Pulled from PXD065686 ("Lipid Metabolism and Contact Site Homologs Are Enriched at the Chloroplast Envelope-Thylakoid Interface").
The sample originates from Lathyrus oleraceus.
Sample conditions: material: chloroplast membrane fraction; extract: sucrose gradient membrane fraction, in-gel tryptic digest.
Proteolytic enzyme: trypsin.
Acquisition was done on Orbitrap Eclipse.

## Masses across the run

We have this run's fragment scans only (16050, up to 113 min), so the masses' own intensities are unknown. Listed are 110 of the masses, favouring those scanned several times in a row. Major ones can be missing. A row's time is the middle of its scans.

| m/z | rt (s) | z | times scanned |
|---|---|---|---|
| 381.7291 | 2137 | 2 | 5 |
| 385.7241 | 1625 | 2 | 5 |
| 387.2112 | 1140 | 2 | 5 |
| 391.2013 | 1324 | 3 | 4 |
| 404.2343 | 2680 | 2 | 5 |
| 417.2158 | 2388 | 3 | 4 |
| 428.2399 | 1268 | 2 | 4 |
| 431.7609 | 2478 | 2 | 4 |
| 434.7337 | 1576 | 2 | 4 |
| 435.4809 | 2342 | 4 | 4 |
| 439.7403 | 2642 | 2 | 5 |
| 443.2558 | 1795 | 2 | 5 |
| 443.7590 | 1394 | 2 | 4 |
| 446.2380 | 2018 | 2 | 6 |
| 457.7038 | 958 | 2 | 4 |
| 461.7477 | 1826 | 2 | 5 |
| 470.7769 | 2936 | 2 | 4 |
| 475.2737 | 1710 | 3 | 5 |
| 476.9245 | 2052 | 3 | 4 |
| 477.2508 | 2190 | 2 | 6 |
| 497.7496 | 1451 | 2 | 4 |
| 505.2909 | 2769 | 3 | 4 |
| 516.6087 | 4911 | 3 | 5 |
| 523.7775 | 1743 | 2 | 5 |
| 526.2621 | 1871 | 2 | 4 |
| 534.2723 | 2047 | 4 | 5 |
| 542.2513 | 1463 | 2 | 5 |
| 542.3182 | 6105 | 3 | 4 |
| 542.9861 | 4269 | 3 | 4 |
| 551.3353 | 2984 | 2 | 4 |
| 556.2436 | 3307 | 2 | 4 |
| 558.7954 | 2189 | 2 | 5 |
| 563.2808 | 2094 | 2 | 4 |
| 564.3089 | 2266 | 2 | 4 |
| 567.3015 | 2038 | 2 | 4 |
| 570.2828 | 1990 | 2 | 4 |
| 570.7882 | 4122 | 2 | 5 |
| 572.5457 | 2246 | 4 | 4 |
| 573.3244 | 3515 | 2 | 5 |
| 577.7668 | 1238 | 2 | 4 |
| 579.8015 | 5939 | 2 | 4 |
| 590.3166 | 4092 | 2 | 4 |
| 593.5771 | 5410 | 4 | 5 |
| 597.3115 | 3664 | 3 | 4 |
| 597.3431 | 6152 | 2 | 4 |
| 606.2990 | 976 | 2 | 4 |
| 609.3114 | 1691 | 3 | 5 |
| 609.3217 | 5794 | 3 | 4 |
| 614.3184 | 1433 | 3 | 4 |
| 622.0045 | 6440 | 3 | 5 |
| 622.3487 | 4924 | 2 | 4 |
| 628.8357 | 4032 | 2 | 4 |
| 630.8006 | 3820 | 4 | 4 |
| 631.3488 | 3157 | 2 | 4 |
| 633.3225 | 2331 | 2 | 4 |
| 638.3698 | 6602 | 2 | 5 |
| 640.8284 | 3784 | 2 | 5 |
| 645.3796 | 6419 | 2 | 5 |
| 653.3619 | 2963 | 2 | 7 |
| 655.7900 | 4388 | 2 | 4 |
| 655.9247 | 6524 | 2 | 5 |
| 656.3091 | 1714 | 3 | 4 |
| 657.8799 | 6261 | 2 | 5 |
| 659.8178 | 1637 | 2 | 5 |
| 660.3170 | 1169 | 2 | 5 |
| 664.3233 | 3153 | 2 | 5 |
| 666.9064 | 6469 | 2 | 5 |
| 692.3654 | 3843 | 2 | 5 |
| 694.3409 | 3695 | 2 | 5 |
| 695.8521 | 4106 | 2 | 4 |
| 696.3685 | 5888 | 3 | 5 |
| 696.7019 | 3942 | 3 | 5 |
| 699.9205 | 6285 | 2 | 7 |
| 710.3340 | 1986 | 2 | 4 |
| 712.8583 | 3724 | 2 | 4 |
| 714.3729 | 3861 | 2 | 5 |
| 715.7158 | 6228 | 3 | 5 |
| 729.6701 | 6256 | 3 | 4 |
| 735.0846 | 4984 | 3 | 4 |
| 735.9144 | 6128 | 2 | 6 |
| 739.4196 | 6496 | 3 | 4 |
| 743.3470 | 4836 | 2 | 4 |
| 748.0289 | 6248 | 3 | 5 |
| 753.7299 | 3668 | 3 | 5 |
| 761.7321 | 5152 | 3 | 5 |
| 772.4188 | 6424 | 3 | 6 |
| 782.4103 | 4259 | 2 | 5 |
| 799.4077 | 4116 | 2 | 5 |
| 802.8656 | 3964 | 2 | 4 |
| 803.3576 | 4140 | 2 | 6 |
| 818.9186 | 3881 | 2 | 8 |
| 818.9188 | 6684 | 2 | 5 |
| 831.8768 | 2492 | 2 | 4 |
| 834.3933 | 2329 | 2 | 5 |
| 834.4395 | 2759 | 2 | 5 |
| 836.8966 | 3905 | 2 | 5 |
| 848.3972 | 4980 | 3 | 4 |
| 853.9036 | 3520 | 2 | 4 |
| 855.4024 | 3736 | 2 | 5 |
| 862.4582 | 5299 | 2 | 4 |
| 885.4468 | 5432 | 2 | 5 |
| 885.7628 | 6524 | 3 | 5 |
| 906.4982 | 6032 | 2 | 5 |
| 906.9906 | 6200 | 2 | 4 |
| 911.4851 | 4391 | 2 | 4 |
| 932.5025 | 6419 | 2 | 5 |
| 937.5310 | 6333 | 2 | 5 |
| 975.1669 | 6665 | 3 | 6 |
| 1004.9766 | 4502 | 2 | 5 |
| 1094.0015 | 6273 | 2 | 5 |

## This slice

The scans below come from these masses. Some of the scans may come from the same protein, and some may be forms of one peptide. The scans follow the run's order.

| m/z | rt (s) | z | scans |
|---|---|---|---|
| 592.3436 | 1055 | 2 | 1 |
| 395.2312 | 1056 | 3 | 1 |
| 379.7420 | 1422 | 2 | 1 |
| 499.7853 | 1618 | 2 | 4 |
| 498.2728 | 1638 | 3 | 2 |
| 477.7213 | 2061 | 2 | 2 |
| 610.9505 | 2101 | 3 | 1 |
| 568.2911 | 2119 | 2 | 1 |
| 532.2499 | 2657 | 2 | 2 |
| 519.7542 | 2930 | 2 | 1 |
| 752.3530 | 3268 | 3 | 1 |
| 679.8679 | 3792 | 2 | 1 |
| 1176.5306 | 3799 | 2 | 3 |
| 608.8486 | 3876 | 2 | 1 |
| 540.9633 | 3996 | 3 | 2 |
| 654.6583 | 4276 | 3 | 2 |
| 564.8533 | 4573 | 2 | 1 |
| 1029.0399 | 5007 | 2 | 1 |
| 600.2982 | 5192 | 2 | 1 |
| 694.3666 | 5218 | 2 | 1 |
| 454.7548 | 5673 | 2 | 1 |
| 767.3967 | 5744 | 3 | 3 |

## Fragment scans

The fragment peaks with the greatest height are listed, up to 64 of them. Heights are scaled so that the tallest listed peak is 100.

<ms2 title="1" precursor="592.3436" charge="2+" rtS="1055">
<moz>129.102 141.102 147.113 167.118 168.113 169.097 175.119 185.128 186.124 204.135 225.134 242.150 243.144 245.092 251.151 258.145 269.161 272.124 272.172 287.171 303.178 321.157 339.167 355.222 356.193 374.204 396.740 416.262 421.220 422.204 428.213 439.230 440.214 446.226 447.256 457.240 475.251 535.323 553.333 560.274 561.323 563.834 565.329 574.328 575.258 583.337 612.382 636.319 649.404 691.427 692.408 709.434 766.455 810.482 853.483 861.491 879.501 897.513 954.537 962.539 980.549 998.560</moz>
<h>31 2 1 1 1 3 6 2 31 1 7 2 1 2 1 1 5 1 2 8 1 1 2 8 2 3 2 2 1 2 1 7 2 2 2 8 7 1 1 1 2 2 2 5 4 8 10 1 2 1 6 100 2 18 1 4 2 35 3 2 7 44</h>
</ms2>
Best match: GKTSTPPVLQR
Confidence in the match: very high
From: Tocopherol cyclase (KIW84_050747, A0A9D5ACW0)
Ions assigned: b2-18 168.113, b2-17 169.097, y1 175.119, b2 186.124, internal-LQ 242.150, b3-18 269.161, b3 287.171, y2 303.178, y6^2 355.222, b4-18 356.193, b4 374.204, y7-18^2 396.740, y3 416.262, a5 447.256, b5-18 457.240, b5 475.251, internal-PPVLQ 535.323, y10^2 563.834, parent-18^2 583.337, y5 612.382, y6-17 692.408, y6 709.434, y7 810.482, y8-18 879.501, y8 897.513, y9-18 980.549, y9 998.560

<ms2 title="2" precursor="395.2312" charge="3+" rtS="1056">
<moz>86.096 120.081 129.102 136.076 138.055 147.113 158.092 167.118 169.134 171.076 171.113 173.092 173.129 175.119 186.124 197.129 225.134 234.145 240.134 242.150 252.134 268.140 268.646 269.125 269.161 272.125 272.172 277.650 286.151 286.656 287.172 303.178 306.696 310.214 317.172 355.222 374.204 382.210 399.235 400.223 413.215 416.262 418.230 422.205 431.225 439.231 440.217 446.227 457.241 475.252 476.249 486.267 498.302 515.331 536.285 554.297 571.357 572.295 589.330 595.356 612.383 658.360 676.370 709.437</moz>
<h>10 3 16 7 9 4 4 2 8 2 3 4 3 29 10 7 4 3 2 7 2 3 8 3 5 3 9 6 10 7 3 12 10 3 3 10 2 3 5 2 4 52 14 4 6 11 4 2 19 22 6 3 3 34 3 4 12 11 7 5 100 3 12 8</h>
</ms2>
Same neutral mass as scan 1, in a different charge state and at about the same time. Recurring here: that scan's b4, b5, y1, y2, y3, y5, y6 and y6^2.
Best match: GKTSTPPVLQR
Confidence in the match: very high
From: Tocopherol cyclase (KIW84_050747, A0A9D5ACW0)
Ions assigned: imm. L/I 86.096, y1-17 158.092, internal-PV-28 169.134, y1 175.119, b2 186.124, internal-PV 197.129, internal-LQ 242.150, b3-18 269.161, b6-18^2 277.650, y2-17 286.151, b6^2 286.656, b3 287.172, y2 303.178, y5^2 306.696, internal-PVL 310.214, y6^2 355.222, b4 374.204, y3-17 399.235, y3 416.262, internal-KTST 418.230, b5-18 457.241, b5 475.252, y4-17 498.302, y4 515.331, b6-18 554.297, y5-17 595.356, y5 612.383, y6 709.437

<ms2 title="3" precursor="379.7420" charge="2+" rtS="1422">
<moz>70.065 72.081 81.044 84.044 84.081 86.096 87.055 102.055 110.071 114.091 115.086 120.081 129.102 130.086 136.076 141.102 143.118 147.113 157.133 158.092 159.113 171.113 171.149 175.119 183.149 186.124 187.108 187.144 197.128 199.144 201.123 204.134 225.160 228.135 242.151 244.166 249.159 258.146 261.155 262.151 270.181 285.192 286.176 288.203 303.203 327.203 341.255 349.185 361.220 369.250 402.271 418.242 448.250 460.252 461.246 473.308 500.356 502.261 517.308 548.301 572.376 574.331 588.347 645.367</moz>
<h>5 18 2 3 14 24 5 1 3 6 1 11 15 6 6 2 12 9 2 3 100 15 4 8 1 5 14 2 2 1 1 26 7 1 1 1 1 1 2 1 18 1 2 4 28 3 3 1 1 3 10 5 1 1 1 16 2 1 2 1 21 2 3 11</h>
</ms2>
Best match: SVVAVVGK
Confidence in the match: very high
From: TraB domain-containing protein (KIW84_075346, A0A9D5A1T1)
Ions assigned: imm. V 72.081, imm. K-17 84.081, y1-18 129.102, y1-17 130.086, internal-VA-28 143.118, y1 147.113, a2 159.113, internal-VA 171.113, internal-VV-28 171.149, y2-18 186.124, b2 187.108, internal-VV 199.144, y2 204.134, internal-VVA 270.181, y3-18 285.192, b3 286.176, y3 303.203, internal-AVVG 327.203, internal-VVAV 369.250, y4 402.271, y5 473.308, y6 572.376

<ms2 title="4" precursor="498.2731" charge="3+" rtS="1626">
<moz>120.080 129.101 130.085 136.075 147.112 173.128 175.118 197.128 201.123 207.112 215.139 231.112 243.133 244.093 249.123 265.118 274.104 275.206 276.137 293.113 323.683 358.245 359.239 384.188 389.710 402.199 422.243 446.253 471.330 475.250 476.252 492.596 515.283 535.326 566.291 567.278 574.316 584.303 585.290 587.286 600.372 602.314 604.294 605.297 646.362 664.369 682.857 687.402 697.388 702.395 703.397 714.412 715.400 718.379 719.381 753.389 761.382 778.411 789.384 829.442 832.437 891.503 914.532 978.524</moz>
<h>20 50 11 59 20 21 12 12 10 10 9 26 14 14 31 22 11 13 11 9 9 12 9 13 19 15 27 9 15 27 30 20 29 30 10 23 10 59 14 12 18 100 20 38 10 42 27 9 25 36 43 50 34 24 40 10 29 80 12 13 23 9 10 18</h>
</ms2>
Best match: KGESLSINEIM[Oxidation]KK
Confidence in the match: very high
From: Gag-Pol polyprotein/retrotransposon (KIW84_056252, A0A9D4X0Q8)
Ions assigned: y1-18 129.101, y1-17 130.085, y1 147.112, internal-SL-28 173.128, internal-SL 201.123, internal-EI-28 215.139, internal-EI 243.133, internal-NE 244.093, internal-GES 274.104, y2 275.206, internal-M[Oxidation]K 276.137, y5-18^2 323.683, y3-64 358.245, b4-18 384.188, y6^2 389.710, b4 402.199, y3 422.243, y7^2 446.253, y4-64 471.330, parent-17^3 492.596, b5 515.283, y4 535.326, a6 574.316, b6-18 584.303, b6-17 585.290, y5-64 600.372, b6 602.314, y5-18 646.362, y5 664.369, y12^2 682.857, a7 687.402, b7-18 697.388, y6-64 714.412, b7 715.400, y6-17 761.382, y6 778.411, b8 829.442, y7 891.503, y8-64 914.532, y8 978.524

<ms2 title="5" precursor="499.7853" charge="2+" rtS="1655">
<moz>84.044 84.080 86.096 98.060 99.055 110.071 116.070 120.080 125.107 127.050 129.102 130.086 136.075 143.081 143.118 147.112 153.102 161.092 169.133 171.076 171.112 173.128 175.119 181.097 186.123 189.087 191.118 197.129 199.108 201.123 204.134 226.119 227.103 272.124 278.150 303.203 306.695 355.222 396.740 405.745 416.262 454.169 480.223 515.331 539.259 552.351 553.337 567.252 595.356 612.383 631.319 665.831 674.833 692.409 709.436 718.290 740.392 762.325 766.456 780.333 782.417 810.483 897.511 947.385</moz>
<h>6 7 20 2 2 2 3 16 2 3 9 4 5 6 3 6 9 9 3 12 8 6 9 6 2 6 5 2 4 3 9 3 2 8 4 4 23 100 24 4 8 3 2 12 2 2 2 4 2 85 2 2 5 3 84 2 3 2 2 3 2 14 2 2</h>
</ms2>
Compared with scan 2, this peptide measures about 185.12 Da lighter. Recurring here: scan 2's y1, y3, y4, y5, y5^2, y6 and y6^2. Shifted by that mass: that scan's b4 to 189.087 (b2 here).
Best match: TSTPPVLQR
Confidence in the match: very high
From: Tocopherol cyclase (KIW84_050747, A0A9D5ACW0)
Ions assigned: imm. Q-17 84.044, imm. L/I 86.096, a2 161.092, internal-PV-28 169.133, b2-18 171.076, internal-TP-28 171.112, y1 175.119, internal-TP-18 181.097, b2 189.087, internal-PV 197.129, internal-TP 199.108, b3-18 272.124, y5^2 306.695, y6^2 355.222, y7-18^2 396.740, y7^2 405.745, y3 416.262, y4 515.331, y5-17 595.356, y5 612.383, y6-17 692.409, y6 709.436, y7 810.483, y8 897.511

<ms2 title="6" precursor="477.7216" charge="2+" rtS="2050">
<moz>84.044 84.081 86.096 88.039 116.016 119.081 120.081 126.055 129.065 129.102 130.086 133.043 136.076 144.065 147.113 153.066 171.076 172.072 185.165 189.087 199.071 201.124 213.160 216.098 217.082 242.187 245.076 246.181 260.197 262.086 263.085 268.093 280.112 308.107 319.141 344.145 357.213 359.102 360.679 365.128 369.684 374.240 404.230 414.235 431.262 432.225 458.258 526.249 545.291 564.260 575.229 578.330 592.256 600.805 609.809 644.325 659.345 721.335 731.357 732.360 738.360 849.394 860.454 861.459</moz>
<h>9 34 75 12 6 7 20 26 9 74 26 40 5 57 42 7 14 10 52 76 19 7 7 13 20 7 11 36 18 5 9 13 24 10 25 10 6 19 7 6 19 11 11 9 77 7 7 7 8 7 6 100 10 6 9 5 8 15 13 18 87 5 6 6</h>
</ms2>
Best match: DTC[Carbamidomethyl]FGNLK
Confidence in the match: very high
From: Tocopherol cyclase (KIW84_050747, A0A9D5ACW0)
Ions assigned: imm. K-17 84.081, imm. L/I 86.096, a1 88.039, imm. F 120.081, y1-18 129.102, y1-17 130.086, imm. C(cam) 133.043, y1 147.113, internal-GN 172.072, a2 189.087, b2-18 199.071, b2 217.082, y2-18 242.187, y2 260.197, internal-TC[Carbamidomethyl] 262.086, internal-C[Carbamidomethyl]F-28 280.112, internal-C[Carbamidomethyl]F 308.107, internal-FGN 319.141, y3-17 357.213, b3-18 359.102, internal-C[Carbamidomethyl]FG 365.128, y6^2 369.684, y3 374.240, y4-17 414.235, y4 431.262, internal-FGNL 432.225, y5 578.330, y6-17 721.335, y6 738.360

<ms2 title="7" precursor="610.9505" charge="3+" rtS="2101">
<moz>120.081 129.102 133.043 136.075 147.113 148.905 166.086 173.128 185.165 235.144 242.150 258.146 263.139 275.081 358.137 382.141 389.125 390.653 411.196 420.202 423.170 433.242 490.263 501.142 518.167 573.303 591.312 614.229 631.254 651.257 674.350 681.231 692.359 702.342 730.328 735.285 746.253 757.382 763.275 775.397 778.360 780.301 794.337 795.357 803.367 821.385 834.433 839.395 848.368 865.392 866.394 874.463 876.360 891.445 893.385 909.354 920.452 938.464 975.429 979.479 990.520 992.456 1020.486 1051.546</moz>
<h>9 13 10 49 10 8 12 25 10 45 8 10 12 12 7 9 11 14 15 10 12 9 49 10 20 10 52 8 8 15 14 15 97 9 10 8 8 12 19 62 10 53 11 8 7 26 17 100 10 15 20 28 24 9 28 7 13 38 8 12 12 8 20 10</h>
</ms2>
Best match: VYC[Carbamidomethyl]NNELVM[Oxidation]TTGGTQK
Confidence in the match: very high
From: 50S ribosomal protein L31 (KIW84_060175, A0A9D4W1K7)
Ions assigned: y1-18 129.102, imm. C(cam) 133.043, imm. Y 136.075, y1 147.113, a2 235.144, y2-17 258.146, b2 263.139, internal-C[Carbamidomethyl]N 275.081, internal-NNE 358.137, internal-C[Carbamidomethyl]NN 389.125, y8-18^2 411.196, y8^2 420.202, b3 423.170, y4 433.242, y5 490.263, internal-C[Carbamidomethyl]NNE 518.167, y6-18 573.303, y6 591.312, b5 651.257, y7-18 674.350, y7 692.359, b6-17 763.275, y8-64 775.397, b6 780.301, y8-18 821.385, y8 839.395, a7 865.392, y15^2 866.394, y9-64 874.463, b7-17 876.360, b7 893.385, y9-18 920.452, y9 938.464, b8-17 975.429, b8 992.456, y10 1051.546

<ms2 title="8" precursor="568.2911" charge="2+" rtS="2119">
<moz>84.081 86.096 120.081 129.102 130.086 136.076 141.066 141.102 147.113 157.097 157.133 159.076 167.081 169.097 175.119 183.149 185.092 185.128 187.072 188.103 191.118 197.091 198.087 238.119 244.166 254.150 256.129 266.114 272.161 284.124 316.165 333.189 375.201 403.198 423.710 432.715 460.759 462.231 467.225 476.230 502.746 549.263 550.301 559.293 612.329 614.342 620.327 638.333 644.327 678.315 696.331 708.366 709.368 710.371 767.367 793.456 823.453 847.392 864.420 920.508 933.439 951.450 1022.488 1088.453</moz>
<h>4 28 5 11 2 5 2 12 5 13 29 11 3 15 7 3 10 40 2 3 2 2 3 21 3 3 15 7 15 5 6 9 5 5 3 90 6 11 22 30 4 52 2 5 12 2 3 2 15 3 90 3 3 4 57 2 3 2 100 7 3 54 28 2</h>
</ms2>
Best match: IASPAFSEASR
Confidence in the match: very high
From: Rhodanese domain-containing protein (KIW84_041506, A0A9D5ARN7)
Ions assigned: imm. L/I 86.096, imm. F 120.081, internal-AS-18 141.066, internal-PA-28 141.102, internal-SP-28 157.097, a2 157.133, internal-AS 159.076, internal-SP-18 167.081, internal-PA 169.097, y1 175.119, internal-SP 185.092, b2 185.128, internal-ASP-18 238.119, a3 244.166, b3-18 254.150, internal-ASP 256.129, b3 272.161, y3-17 316.165, y3 333.189, internal-SPAF 403.198, y8-18^2 423.710, y8^2 432.715, y4 462.231, y9-18^2 467.225, y9^2 476.230, y10-18^2 502.746, y5 549.263, y6-18 678.315, y6 696.331, y7 767.367, y8-17 847.392, y8 864.420, y9-18 933.439, y9 951.450, y10 1022.488

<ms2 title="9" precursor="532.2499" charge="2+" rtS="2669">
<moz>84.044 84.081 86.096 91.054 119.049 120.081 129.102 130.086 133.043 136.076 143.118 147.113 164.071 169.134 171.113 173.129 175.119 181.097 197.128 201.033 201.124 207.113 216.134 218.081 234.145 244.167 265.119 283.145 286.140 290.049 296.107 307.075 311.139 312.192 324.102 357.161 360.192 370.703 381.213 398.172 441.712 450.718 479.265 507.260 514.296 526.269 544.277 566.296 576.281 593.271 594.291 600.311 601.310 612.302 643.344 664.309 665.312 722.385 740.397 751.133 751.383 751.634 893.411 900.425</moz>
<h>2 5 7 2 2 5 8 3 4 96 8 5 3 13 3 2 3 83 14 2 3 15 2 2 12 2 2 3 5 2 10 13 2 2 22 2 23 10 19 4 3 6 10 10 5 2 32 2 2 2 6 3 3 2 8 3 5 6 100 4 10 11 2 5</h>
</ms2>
Best match: YC[Carbamidomethyl]PVYFSK
Confidence in the match: very high
From: Protein TIC 22, chloroplastic (TIC22, Q9ZST9)
Ions assigned: imm. K-17 84.081, imm. F 120.081, y1-18 129.102, y1-17 130.086, imm. C(cam) 133.043, imm. Y 136.076, y1 147.113, internal-PV-28 169.134, internal-PV 197.128, y2-18 216.134, y2 234.145, internal-YF-28 283.145, a2 296.107, internal-YF 311.139, b2 324.102, internal-C[Carbamidomethyl]PV 357.161, internal-PVY 360.192, y6^2 370.703, y3 381.213, internal-YFS 398.172, y7-18^2 441.712, y7^2 450.718, internal-PVYF 507.260, y4-18 526.269, y4 544.277, internal-PVYFS 594.291, y5 643.344, y6-18 722.385, y6 740.397, y7 900.425

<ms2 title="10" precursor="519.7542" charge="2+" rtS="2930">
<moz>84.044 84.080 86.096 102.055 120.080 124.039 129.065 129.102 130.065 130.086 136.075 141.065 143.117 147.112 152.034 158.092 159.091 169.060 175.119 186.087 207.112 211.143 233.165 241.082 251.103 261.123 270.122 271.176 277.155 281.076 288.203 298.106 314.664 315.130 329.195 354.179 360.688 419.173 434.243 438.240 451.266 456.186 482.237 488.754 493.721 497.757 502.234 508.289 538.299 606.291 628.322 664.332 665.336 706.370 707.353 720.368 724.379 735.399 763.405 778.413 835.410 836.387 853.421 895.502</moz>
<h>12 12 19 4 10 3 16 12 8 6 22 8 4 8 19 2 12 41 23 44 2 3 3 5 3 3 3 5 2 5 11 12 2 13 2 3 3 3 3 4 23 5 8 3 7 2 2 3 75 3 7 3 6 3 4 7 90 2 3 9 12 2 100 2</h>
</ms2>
Best match: GQEWSYLR
Confidence in the match: very high
From: Omega-3 fatty acid desaturase (KIW84_076713, A0A9D4VX86)
Ions assigned: imm. E-18 84.044, imm. L/I 86.096, imm. E 102.055, imm. Y 136.075, a2 158.092, imm. W 159.091, b2-17 169.060, y1 175.119, b2 186.087, internal-SY 251.103, y2-17 271.176, internal-YL 277.155, y2 288.203, b3-17 298.106, b3 315.130, y5-17^2 354.179, y3-17 434.243, y3 451.266, y7-18^2 482.237, y4 538.299, y5-18 706.370, y5-17 707.353, y5 724.379, y6-18 835.410, y6-17 836.387, y6 853.421

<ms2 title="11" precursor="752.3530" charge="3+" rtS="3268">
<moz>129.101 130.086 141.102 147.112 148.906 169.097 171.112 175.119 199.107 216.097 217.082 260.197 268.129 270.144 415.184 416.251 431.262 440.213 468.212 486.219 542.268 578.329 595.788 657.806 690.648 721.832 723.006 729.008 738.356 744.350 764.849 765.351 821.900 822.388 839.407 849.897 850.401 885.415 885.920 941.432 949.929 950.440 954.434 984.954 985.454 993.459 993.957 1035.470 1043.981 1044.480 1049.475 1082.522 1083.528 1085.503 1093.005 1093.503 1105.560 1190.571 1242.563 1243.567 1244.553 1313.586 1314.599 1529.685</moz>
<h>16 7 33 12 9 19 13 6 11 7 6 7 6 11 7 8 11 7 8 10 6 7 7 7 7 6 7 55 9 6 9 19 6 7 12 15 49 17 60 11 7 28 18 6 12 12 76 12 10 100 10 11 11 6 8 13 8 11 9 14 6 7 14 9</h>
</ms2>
Against scan 6, the neutral mass is about 1300.61 Da heavier. Shared peaks include that scan's y1, y2, y4, y5 and y6.
Best match: APTSEAGLSQAC[Carbamidomethyl]KDTC[Carbamidomethyl]FGNLK
Confidence in the match: very high
From: Tocopherol cyclase (KIW84_050747, A0A9D5ACW0)
Ions assigned: y1-18 129.101, y1-17 130.086, a2 141.102, y1 147.112, b2 169.097, y2 260.197, b3 270.144, internal-PTSE 415.184, y4 431.262, b5-18 468.212, b5 486.219, y5 578.329, y6 738.356, y13^2 764.849, y7-17 822.388, y7 839.407, y15^2 849.897, y16^2 885.415, y17-17^2 941.432, y17^2 949.929, y8 954.434, y18-17^2 984.954, y18-17^2+i 985.454, y18^2 993.459, y19-17^2 1035.470, y19^2 1043.981, y9 1082.522, y9+i 1083.528, y10 1242.563, y11 1313.586

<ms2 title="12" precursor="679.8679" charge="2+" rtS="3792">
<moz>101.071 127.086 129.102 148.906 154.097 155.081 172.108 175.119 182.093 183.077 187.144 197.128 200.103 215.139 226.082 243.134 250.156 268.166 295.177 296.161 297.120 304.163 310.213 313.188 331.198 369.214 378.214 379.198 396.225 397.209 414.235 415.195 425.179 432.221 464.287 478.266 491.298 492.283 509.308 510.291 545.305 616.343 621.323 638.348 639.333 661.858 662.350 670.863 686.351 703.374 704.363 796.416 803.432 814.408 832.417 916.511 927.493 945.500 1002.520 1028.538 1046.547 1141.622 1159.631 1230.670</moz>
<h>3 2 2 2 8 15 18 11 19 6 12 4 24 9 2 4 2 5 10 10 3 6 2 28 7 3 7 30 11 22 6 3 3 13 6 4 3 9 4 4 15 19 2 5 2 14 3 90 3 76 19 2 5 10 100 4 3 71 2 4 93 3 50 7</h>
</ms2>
Best match: QALTLESAIQER
Confidence in the match: very high
From: Mitochondrial fission 1 protein (KIW84_020528, A0A9D5B7G4)
Ions assigned: a1 101.071, a2 172.108, y1 175.119, b2-18 182.093, b2-17 183.077, internal-LT-28 187.144, internal-LT-18 197.128, b2 200.103, internal-LT 215.139, internal-LE 243.134, b3-18 295.177, b3-17 296.161, y2 304.163, b3 313.188, b4-18 396.225, b4-17 397.209, b4 414.235, y3-17 415.195, y3 432.221, b5-18 509.308, b5-17 510.291, y4 545.305, y5 616.343, b6-18 638.348, b6-17 639.333, parent-18^2 670.863, y6-17 686.351, y6 703.374, b8-18 796.416, y7-18 814.408, y7 832.417, y8-18 927.493, y8 945.500, y9-18 1028.538, y9 1046.547, y10-18 1141.622, y10 1159.631, y11 1230.670

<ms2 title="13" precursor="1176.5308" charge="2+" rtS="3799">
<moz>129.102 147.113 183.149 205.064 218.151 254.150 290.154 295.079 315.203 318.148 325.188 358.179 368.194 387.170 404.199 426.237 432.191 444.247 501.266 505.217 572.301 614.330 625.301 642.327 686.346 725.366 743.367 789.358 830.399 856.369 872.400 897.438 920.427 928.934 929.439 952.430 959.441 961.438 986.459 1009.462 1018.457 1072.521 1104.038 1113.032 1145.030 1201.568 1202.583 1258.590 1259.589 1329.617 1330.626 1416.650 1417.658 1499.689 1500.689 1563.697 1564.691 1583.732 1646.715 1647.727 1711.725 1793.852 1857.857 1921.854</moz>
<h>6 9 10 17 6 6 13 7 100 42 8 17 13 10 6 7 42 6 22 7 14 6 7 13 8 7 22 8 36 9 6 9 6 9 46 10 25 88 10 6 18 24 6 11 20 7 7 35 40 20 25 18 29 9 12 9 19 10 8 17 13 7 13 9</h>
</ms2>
Best match: unassigned

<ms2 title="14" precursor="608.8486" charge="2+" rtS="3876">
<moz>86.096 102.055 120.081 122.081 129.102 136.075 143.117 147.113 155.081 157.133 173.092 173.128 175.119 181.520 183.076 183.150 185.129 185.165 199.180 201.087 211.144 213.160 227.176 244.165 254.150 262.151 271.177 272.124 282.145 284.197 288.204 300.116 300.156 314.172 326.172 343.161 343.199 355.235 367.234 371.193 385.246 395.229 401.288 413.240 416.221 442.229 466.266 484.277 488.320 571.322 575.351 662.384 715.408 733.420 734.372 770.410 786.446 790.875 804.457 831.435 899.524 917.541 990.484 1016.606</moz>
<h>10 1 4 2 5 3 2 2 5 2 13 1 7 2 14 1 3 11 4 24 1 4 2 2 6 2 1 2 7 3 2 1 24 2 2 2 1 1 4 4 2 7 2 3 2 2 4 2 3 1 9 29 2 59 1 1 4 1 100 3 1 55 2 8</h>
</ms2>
Best match: EAVIAASSSLLR
Confidence in the match: very high
From: Protease Do-like 2 (KIW84_064570, A0A9D4WAK3)
Ions assigned: imm. L/I 86.096, a1 102.055, internal-IA-28 157.133, a2 173.092, y1 175.119, b2-18 183.076, internal-IA 185.129, internal-VI-28 185.165, internal-LL-28 199.180, b2 201.087, internal-VI 213.160, internal-LL 227.176, y2-17 271.177, b3-18 282.145, internal-AVI 284.197, y2 288.204, b3 300.156, internal-IAAS 343.199, internal-AVIA 355.235, a4 385.246, b4-18 395.229, y3 401.288, b4 413.240, b5-18 466.266, b5 484.277, y4 488.320, y5 575.351, y6 662.384, y7-18 715.408, y7 733.420, y8-18 786.446, y8 804.457, y9-18 899.524, y9 917.541, y10 1016.606

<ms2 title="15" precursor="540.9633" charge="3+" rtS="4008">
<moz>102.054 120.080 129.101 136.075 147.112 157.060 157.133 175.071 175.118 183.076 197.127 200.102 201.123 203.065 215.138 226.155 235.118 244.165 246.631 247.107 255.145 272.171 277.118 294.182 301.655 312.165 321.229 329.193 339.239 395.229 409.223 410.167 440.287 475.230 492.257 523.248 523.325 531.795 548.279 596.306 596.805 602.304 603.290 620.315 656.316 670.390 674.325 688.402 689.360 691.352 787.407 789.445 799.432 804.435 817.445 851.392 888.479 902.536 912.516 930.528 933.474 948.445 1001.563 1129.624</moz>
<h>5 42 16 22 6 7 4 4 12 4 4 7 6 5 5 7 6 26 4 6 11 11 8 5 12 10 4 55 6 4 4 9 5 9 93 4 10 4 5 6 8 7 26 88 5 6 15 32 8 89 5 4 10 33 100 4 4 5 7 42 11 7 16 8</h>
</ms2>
Best match: KPLTTFELAQYGPR
Confidence in the match: very high
From: Tocopherol cyclase (KIW84_050747, A0A9D5ACW0)
Ions assigned: imm. E 102.054, imm. F 120.080, imm. Y 136.075, y1 175.118, internal-LT-18 197.127, internal-AQ 200.102, internal-LT 215.138, b2 226.155, y4^2 246.631, y2-17 255.145, y2 272.171, internal-FE 277.118, y3-17 312.165, b3-18 321.229, y3 329.193, b3 339.239, b7^2 409.223, b4 440.287, y4-17 475.230, y4 492.257, b5-18 523.325, y5-17 603.290, y5 620.315, b6-18 670.390, y6-17 674.325, b6 688.402, y12-18^2 689.360, y6 691.352, y7-17 787.407, a7 789.445, b7-18 799.432, y7 804.435, b7 817.445, a8 902.536, b8-18 912.516, b8 930.528, y8 933.474, b9 1001.563, b10 1129.624

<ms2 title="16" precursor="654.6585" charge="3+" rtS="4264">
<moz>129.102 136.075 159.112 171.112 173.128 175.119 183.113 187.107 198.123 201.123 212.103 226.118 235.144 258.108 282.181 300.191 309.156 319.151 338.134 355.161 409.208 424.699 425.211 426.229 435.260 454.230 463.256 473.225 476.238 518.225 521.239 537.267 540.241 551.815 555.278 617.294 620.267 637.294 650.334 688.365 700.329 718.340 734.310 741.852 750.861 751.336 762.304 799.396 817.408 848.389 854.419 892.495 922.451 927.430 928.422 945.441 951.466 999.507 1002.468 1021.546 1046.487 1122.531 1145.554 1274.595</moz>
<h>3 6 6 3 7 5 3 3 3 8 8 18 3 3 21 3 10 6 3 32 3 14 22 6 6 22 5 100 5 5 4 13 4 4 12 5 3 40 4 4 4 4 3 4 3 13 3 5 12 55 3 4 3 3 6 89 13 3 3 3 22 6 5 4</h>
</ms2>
Best match: ISVYPQEVTPPNPDSYR
Confidence in the match: very high
From: Large ribosomal subunit protein bL27c (KIW84_056036, A0A9D5AM20)
Ions assigned: imm. Y 136.075, internal-SV-28 159.112, a2 173.128, y1 175.119, b2-18 183.113, internal-SV 187.107, internal-PQ-28 198.123, b2 201.123, internal-PN 212.103, internal-PQ 226.118, internal-QE 258.108, b3-18 282.181, b3 300.191, internal-PPN 309.156, y5^2 319.151, internal-PQE 355.161, y7^2 424.699, y3 425.211, a4 435.260, internal-PQEV 454.230, b4 463.256, y8^2 473.225, internal-YPQE 518.225, internal-PPNPD 521.239, y4 540.241, internal-PQEVT 555.278, y5-17 620.267, y5 637.294, b6 688.365, y6-17 734.310, y13-17^2 741.852, y6 751.336, b7-18 799.396, b7 817.408, y7 848.389, y8-18 927.430, y8-17 928.422, y8 945.441, b9-18 999.507, y9 1046.487, y10 1145.554, y11 1274.595

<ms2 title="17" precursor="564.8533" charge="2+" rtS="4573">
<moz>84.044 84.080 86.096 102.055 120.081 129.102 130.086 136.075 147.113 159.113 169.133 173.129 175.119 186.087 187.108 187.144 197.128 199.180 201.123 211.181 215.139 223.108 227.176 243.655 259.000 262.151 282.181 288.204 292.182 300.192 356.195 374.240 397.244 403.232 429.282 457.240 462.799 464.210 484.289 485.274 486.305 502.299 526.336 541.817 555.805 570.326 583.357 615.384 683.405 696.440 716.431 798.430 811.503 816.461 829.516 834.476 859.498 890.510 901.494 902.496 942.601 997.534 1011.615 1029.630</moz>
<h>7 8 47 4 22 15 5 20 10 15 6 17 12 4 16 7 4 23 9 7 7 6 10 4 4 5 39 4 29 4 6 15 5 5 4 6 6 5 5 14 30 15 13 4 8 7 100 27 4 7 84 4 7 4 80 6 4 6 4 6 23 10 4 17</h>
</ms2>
Best match: VSILTLQNLK
Confidence in the match: very high
From: TraB domain-containing protein (KIW84_075346, A0A9D5A1T1)
Ions assigned: imm. Q-17 84.044, imm. K-17 84.080, imm. L/I 86.096, y1-18 129.102, y1-17 130.086, y1 147.113, a2 159.113, internal-SI-28 173.129, b2 187.108, internal-LT-28 187.144, internal-LT-18 197.128, internal-IL-28 199.180, internal-SI 201.123, internal-LT 215.139, internal-IL 227.176, b3-18 282.181, b3 300.192, internal-LQN 356.195, y3 374.240, internal-TLQN 457.240, y8-18^2 462.799, y4-18 484.289, y4-17 485.274, y4 502.299, y5 615.384, y6 716.431, y7-18 811.503, y7 829.516, y8 942.601, y9-18 1011.615, y9 1029.630

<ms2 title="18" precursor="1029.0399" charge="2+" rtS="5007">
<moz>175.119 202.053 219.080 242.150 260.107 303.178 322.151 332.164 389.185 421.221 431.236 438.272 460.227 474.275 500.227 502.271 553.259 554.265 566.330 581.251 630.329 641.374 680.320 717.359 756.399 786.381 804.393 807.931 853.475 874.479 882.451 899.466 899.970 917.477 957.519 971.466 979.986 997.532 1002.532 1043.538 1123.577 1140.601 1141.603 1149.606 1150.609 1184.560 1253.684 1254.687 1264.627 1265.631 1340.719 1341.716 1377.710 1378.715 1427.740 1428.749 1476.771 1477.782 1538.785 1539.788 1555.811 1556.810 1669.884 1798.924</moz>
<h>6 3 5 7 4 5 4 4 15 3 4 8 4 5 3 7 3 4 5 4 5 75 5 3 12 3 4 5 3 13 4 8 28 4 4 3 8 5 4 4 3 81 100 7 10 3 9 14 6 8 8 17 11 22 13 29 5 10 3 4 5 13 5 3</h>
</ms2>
Best match: GIAM[Oxidation]LQSSLPSTVDPLQQR
Confidence in the match: very high
From: Mitochondrial fission 1 protein (KIW84_020528, A0A9D5B7G4)
Ions assigned: y1 175.119, internal-AM[Oxidation] 219.080, b3 242.150, y2 303.178, internal-IAM[Oxidation] 332.164, b4 389.185, y3 431.236, b5-64 438.272, a5 474.275, b5 502.271, b6-64 566.330, b6 630.329, y5 641.374, b7 717.359, y6 756.399, b8-18 786.381, b8 804.393, b9-64 853.475, b9-18 899.466, b9 917.477, y10-17 1123.577, y10 1140.601, y10+i 1141.603, y11 1253.684, y11+i 1254.687, y12 1340.719, y13 1427.740, y14-17 1538.785, y14-17+i 1539.788, y14 1555.811
Likely also present: VC[Carbamidomethyl]PSHVLDFQPGEAFVVR, 2+, precursor 1029.02. Ions: b2 260.107, b5 581.251, b6 680.320, y8 874.479, y9 1002.532, y10 1149.606, y11 1264.627, y12 1377.710

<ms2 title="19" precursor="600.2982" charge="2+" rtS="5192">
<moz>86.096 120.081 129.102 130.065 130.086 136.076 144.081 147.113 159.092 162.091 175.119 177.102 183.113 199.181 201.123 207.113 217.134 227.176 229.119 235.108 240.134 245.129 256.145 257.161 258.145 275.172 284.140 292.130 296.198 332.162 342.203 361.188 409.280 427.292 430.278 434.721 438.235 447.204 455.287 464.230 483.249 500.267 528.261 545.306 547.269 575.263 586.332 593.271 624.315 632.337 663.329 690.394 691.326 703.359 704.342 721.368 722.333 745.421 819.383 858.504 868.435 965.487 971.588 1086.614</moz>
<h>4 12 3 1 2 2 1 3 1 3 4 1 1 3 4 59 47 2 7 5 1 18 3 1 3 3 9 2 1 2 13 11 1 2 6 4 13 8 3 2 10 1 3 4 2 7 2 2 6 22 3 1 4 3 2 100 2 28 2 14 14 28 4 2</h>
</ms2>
Best match: SFPFPWYQK
Confidence in the match: very high
From: Sulfoquinovosyl transferase sqd2 (KIW84_076735, A0A9D4VZ11)
Ions assigned: imm. F 120.081, y1-18 129.102, y1-17 130.086, imm. Y 136.076, y1 147.113, imm. W 159.092, a2 207.113, internal-FP-28 217.134, b2 235.108, internal-FP 245.129, internal-PW-28 256.145, y2-18 257.161, y2-17 258.145, y2 275.172, internal-PW 284.140, internal-YQ 292.130, b3 332.162, y5^2 361.188, y6^2 434.721, y3 438.235, internal-PWY 447.204, y7^2 483.249, internal-PFPW 528.261, internal-PWYQ 575.263, y4 624.315, internal-PFPWY 691.326, y5-17 704.342, y5 721.368, internal-PFPWYQ 819.383, y6 868.435, y7 965.487
Likely also present: LDLLLSDAALR, 2+, precursor 600.35. Ions: y1 175.119, b2 229.119, b3 342.203, y4 430.278, b4 455.287, y5 545.306, y6 632.337, y7 745.421, y8 858.504, y9 971.588, y10 1086.614

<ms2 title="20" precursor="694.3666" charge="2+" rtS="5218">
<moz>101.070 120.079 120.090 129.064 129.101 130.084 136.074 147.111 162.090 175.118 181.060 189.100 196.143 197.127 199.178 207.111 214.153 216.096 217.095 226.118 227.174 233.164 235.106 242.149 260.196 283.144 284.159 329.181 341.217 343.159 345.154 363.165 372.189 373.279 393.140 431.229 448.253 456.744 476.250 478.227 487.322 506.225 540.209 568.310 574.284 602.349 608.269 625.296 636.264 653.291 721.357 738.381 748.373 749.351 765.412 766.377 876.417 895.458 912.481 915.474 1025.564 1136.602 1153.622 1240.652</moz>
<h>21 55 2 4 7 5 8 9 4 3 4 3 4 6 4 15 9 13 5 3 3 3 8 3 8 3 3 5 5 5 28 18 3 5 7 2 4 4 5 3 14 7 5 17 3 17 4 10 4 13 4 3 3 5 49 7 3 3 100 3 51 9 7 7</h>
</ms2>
Best match: FSQIFYDNLLK
Confidence in the match: very high
From: Uncharacterized protein (KIW84_053867, A0A9D4WU43)
Ions assigned: imm. Q 101.070, imm. F 120.079, y1-18 129.101, y1-17 130.084, imm. Y 136.074, y1 147.111, internal-LL-28 199.178, a2 207.111, internal-QI-28 214.153, internal-SQ 216.096, b2-18 217.095, internal-LL 227.174, b2 235.106, internal-QI 242.149, y2 260.196, internal-SQI 329.181, internal-NLL 341.217, internal-DNL 343.159, b3-18 345.154, b3 363.165, y3 373.279, internal-YDN 393.140, a4 448.253, y7^2 456.744, b4 476.250, y4 487.322, internal-YDNL 506.225, internal-FYDN 540.209, y9-18^2 568.310, y5 602.349, y6 765.412, y7-17 895.458, y7 912.481, y8 1025.564, y9-17 1136.602, y9 1153.622, y10 1240.652

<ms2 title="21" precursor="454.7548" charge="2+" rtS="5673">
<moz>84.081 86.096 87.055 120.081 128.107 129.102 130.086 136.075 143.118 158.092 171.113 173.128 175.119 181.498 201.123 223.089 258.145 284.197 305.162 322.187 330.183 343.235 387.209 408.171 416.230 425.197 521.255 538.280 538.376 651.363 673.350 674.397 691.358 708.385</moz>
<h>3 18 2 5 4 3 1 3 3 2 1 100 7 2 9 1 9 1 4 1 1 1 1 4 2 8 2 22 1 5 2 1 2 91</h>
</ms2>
Best match: SIGLLCFR
Confidence in the match: very high
From: Protein TIC 22, chloroplastic (TIC22, Q9ZST9)
Ions assigned: imm. L/I 86.096, imm. F 120.081, internal-IG-28 143.118, y1-17 158.092, internal-IG 171.113, a2 173.128, y1 175.119, b2 201.123, b3 258.145, internal-IGL 284.197, y2-17 305.162, y2 322.187, internal-LLC 330.183, y3-17 408.171, y3 425.197, y4-17 521.255, y4 538.280, y5 651.363, y6-17 691.358, y6 708.385

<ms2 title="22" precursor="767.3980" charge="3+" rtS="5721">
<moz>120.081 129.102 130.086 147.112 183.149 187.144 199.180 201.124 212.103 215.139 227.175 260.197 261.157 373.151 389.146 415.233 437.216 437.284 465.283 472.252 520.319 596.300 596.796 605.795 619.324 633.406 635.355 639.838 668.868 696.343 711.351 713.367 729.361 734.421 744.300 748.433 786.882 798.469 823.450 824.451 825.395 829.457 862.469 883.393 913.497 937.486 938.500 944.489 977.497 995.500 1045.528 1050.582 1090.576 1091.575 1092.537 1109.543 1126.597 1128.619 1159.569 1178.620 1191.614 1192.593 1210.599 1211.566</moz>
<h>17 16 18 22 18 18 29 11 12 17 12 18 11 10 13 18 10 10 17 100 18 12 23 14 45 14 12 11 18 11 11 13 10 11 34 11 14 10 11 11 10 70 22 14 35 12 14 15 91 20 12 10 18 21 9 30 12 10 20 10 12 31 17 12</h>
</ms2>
Best match: unidentified
Some peaks fit a peptide that may have been co-isolated: IITHPNFNGNTLDNDIM[Oxidation]LIK, 3+, precursor 767.06. Ions: y1 147.112, b2 227.175, y2 260.197, b4 465.283, y4 520.319, y6 748.433, b7 823.450, y7 862.469, b8 937.486, y8 977.497, y9 1090.576

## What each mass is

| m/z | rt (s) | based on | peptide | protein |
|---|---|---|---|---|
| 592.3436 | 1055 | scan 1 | GKTSTPPVLQR | Tocopherol cyclase (A0A9D5ACW0) |
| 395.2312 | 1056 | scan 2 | GKTSTPPVLQR | Tocopherol cyclase (A0A9D5ACW0) |
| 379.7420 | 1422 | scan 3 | SVVAVVGK | TraB domain-containing protein (A0A9D5A1T1) |
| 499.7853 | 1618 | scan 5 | TSTPPVLQR | Tocopherol cyclase (A0A9D5ACW0) |
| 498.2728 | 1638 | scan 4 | KGESLSINEIM[Oxidation]KK | Gag-Pol polyprotein/retrotransposon (A0A9D4X0Q8) |
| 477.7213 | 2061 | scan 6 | DTC[Carbamidomethyl]FGNLK | Tocopherol cyclase (A0A9D5ACW0) |
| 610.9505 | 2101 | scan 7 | VYC[Carbamidomethyl]NNELVM[Oxidation]TTGGTQK | 50S ribosomal protein L31 (A0A9D4W1K7) |
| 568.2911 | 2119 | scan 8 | IASPAFSEASR | Rhodanese domain-containing protein (A0A9D5ARN7) |
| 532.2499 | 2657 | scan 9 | YC[Carbamidomethyl]PVYFSK | TIC22 |
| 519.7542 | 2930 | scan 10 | GQEWSYLR | Omega-3 fatty acid desaturase (A0A9D4VX86) |
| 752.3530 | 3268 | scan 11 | APTSEAGLSQAC[Carbamidomethyl]KDTC[Carbamidomethyl]FGNLK | Tocopherol cyclase (A0A9D5ACW0) |
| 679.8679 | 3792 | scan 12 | QALTLESAIQER | Mitochondrial fission 1 protein (A0A9D5B7G4) |
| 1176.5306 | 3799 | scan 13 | unknown | - |
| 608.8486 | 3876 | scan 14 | EAVIAASSSLLR | Protease Do-like 2 (A0A9D4WAK3) |
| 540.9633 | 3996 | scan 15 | KPLTTFELAQYGPR | Tocopherol cyclase (A0A9D5ACW0) |
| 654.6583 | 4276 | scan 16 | ISVYPQEVTPPNPDSYR | Large ribosomal subunit protein bL27c (A0A9D5AM20) |
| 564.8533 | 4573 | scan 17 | VSILTLQNLK | TraB domain-containing protein (A0A9D5A1T1) |
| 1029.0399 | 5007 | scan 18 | GIAM[Oxidation]LQSSLPSTVDPLQQR | Mitochondrial fission 1 protein (A0A9D5B7G4) |
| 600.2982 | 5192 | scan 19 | SFPFPWYQK | Sulfoquinovosyl transferase sqd2 (A0A9D4VZ11) |
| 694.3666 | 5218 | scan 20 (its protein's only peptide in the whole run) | FSQIFYDNLLK | Uncharacterized protein (A0A9D4WU43) (rests on one peptide) |
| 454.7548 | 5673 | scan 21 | SIGLLCFR | TIC22 |
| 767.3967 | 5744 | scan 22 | unknown | - |

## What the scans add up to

- Scans 1, 2, 5, 6, 11 and 15: 5 peptides of Tocopherol cyclase (KIW84_050747, A0A9D5ACW0). These scans cover residues 125-138, 399-419 and 458-468 of its 491 residues.
- Scans 3 and 17: 2 peptides of TraB domain-containing protein (KIW84_075346, A0A9D5A1T1). These scans cover residues 199-208 and 358-365 of its 422 residues.
- Scans 9 and 21: 2 peptides of Protein TIC 22, chloroplastic (TIC22, Q9ZST9). These scans cover residues 88-95 and 180-187 of its 252 residues.
- Scans 12 and 18: 2 peptides of Mitochondrial fission 1 protein (KIW84_020528, A0A9D5B7G4). These scans cover residues 76-94 and 129-140 of its 175 residues.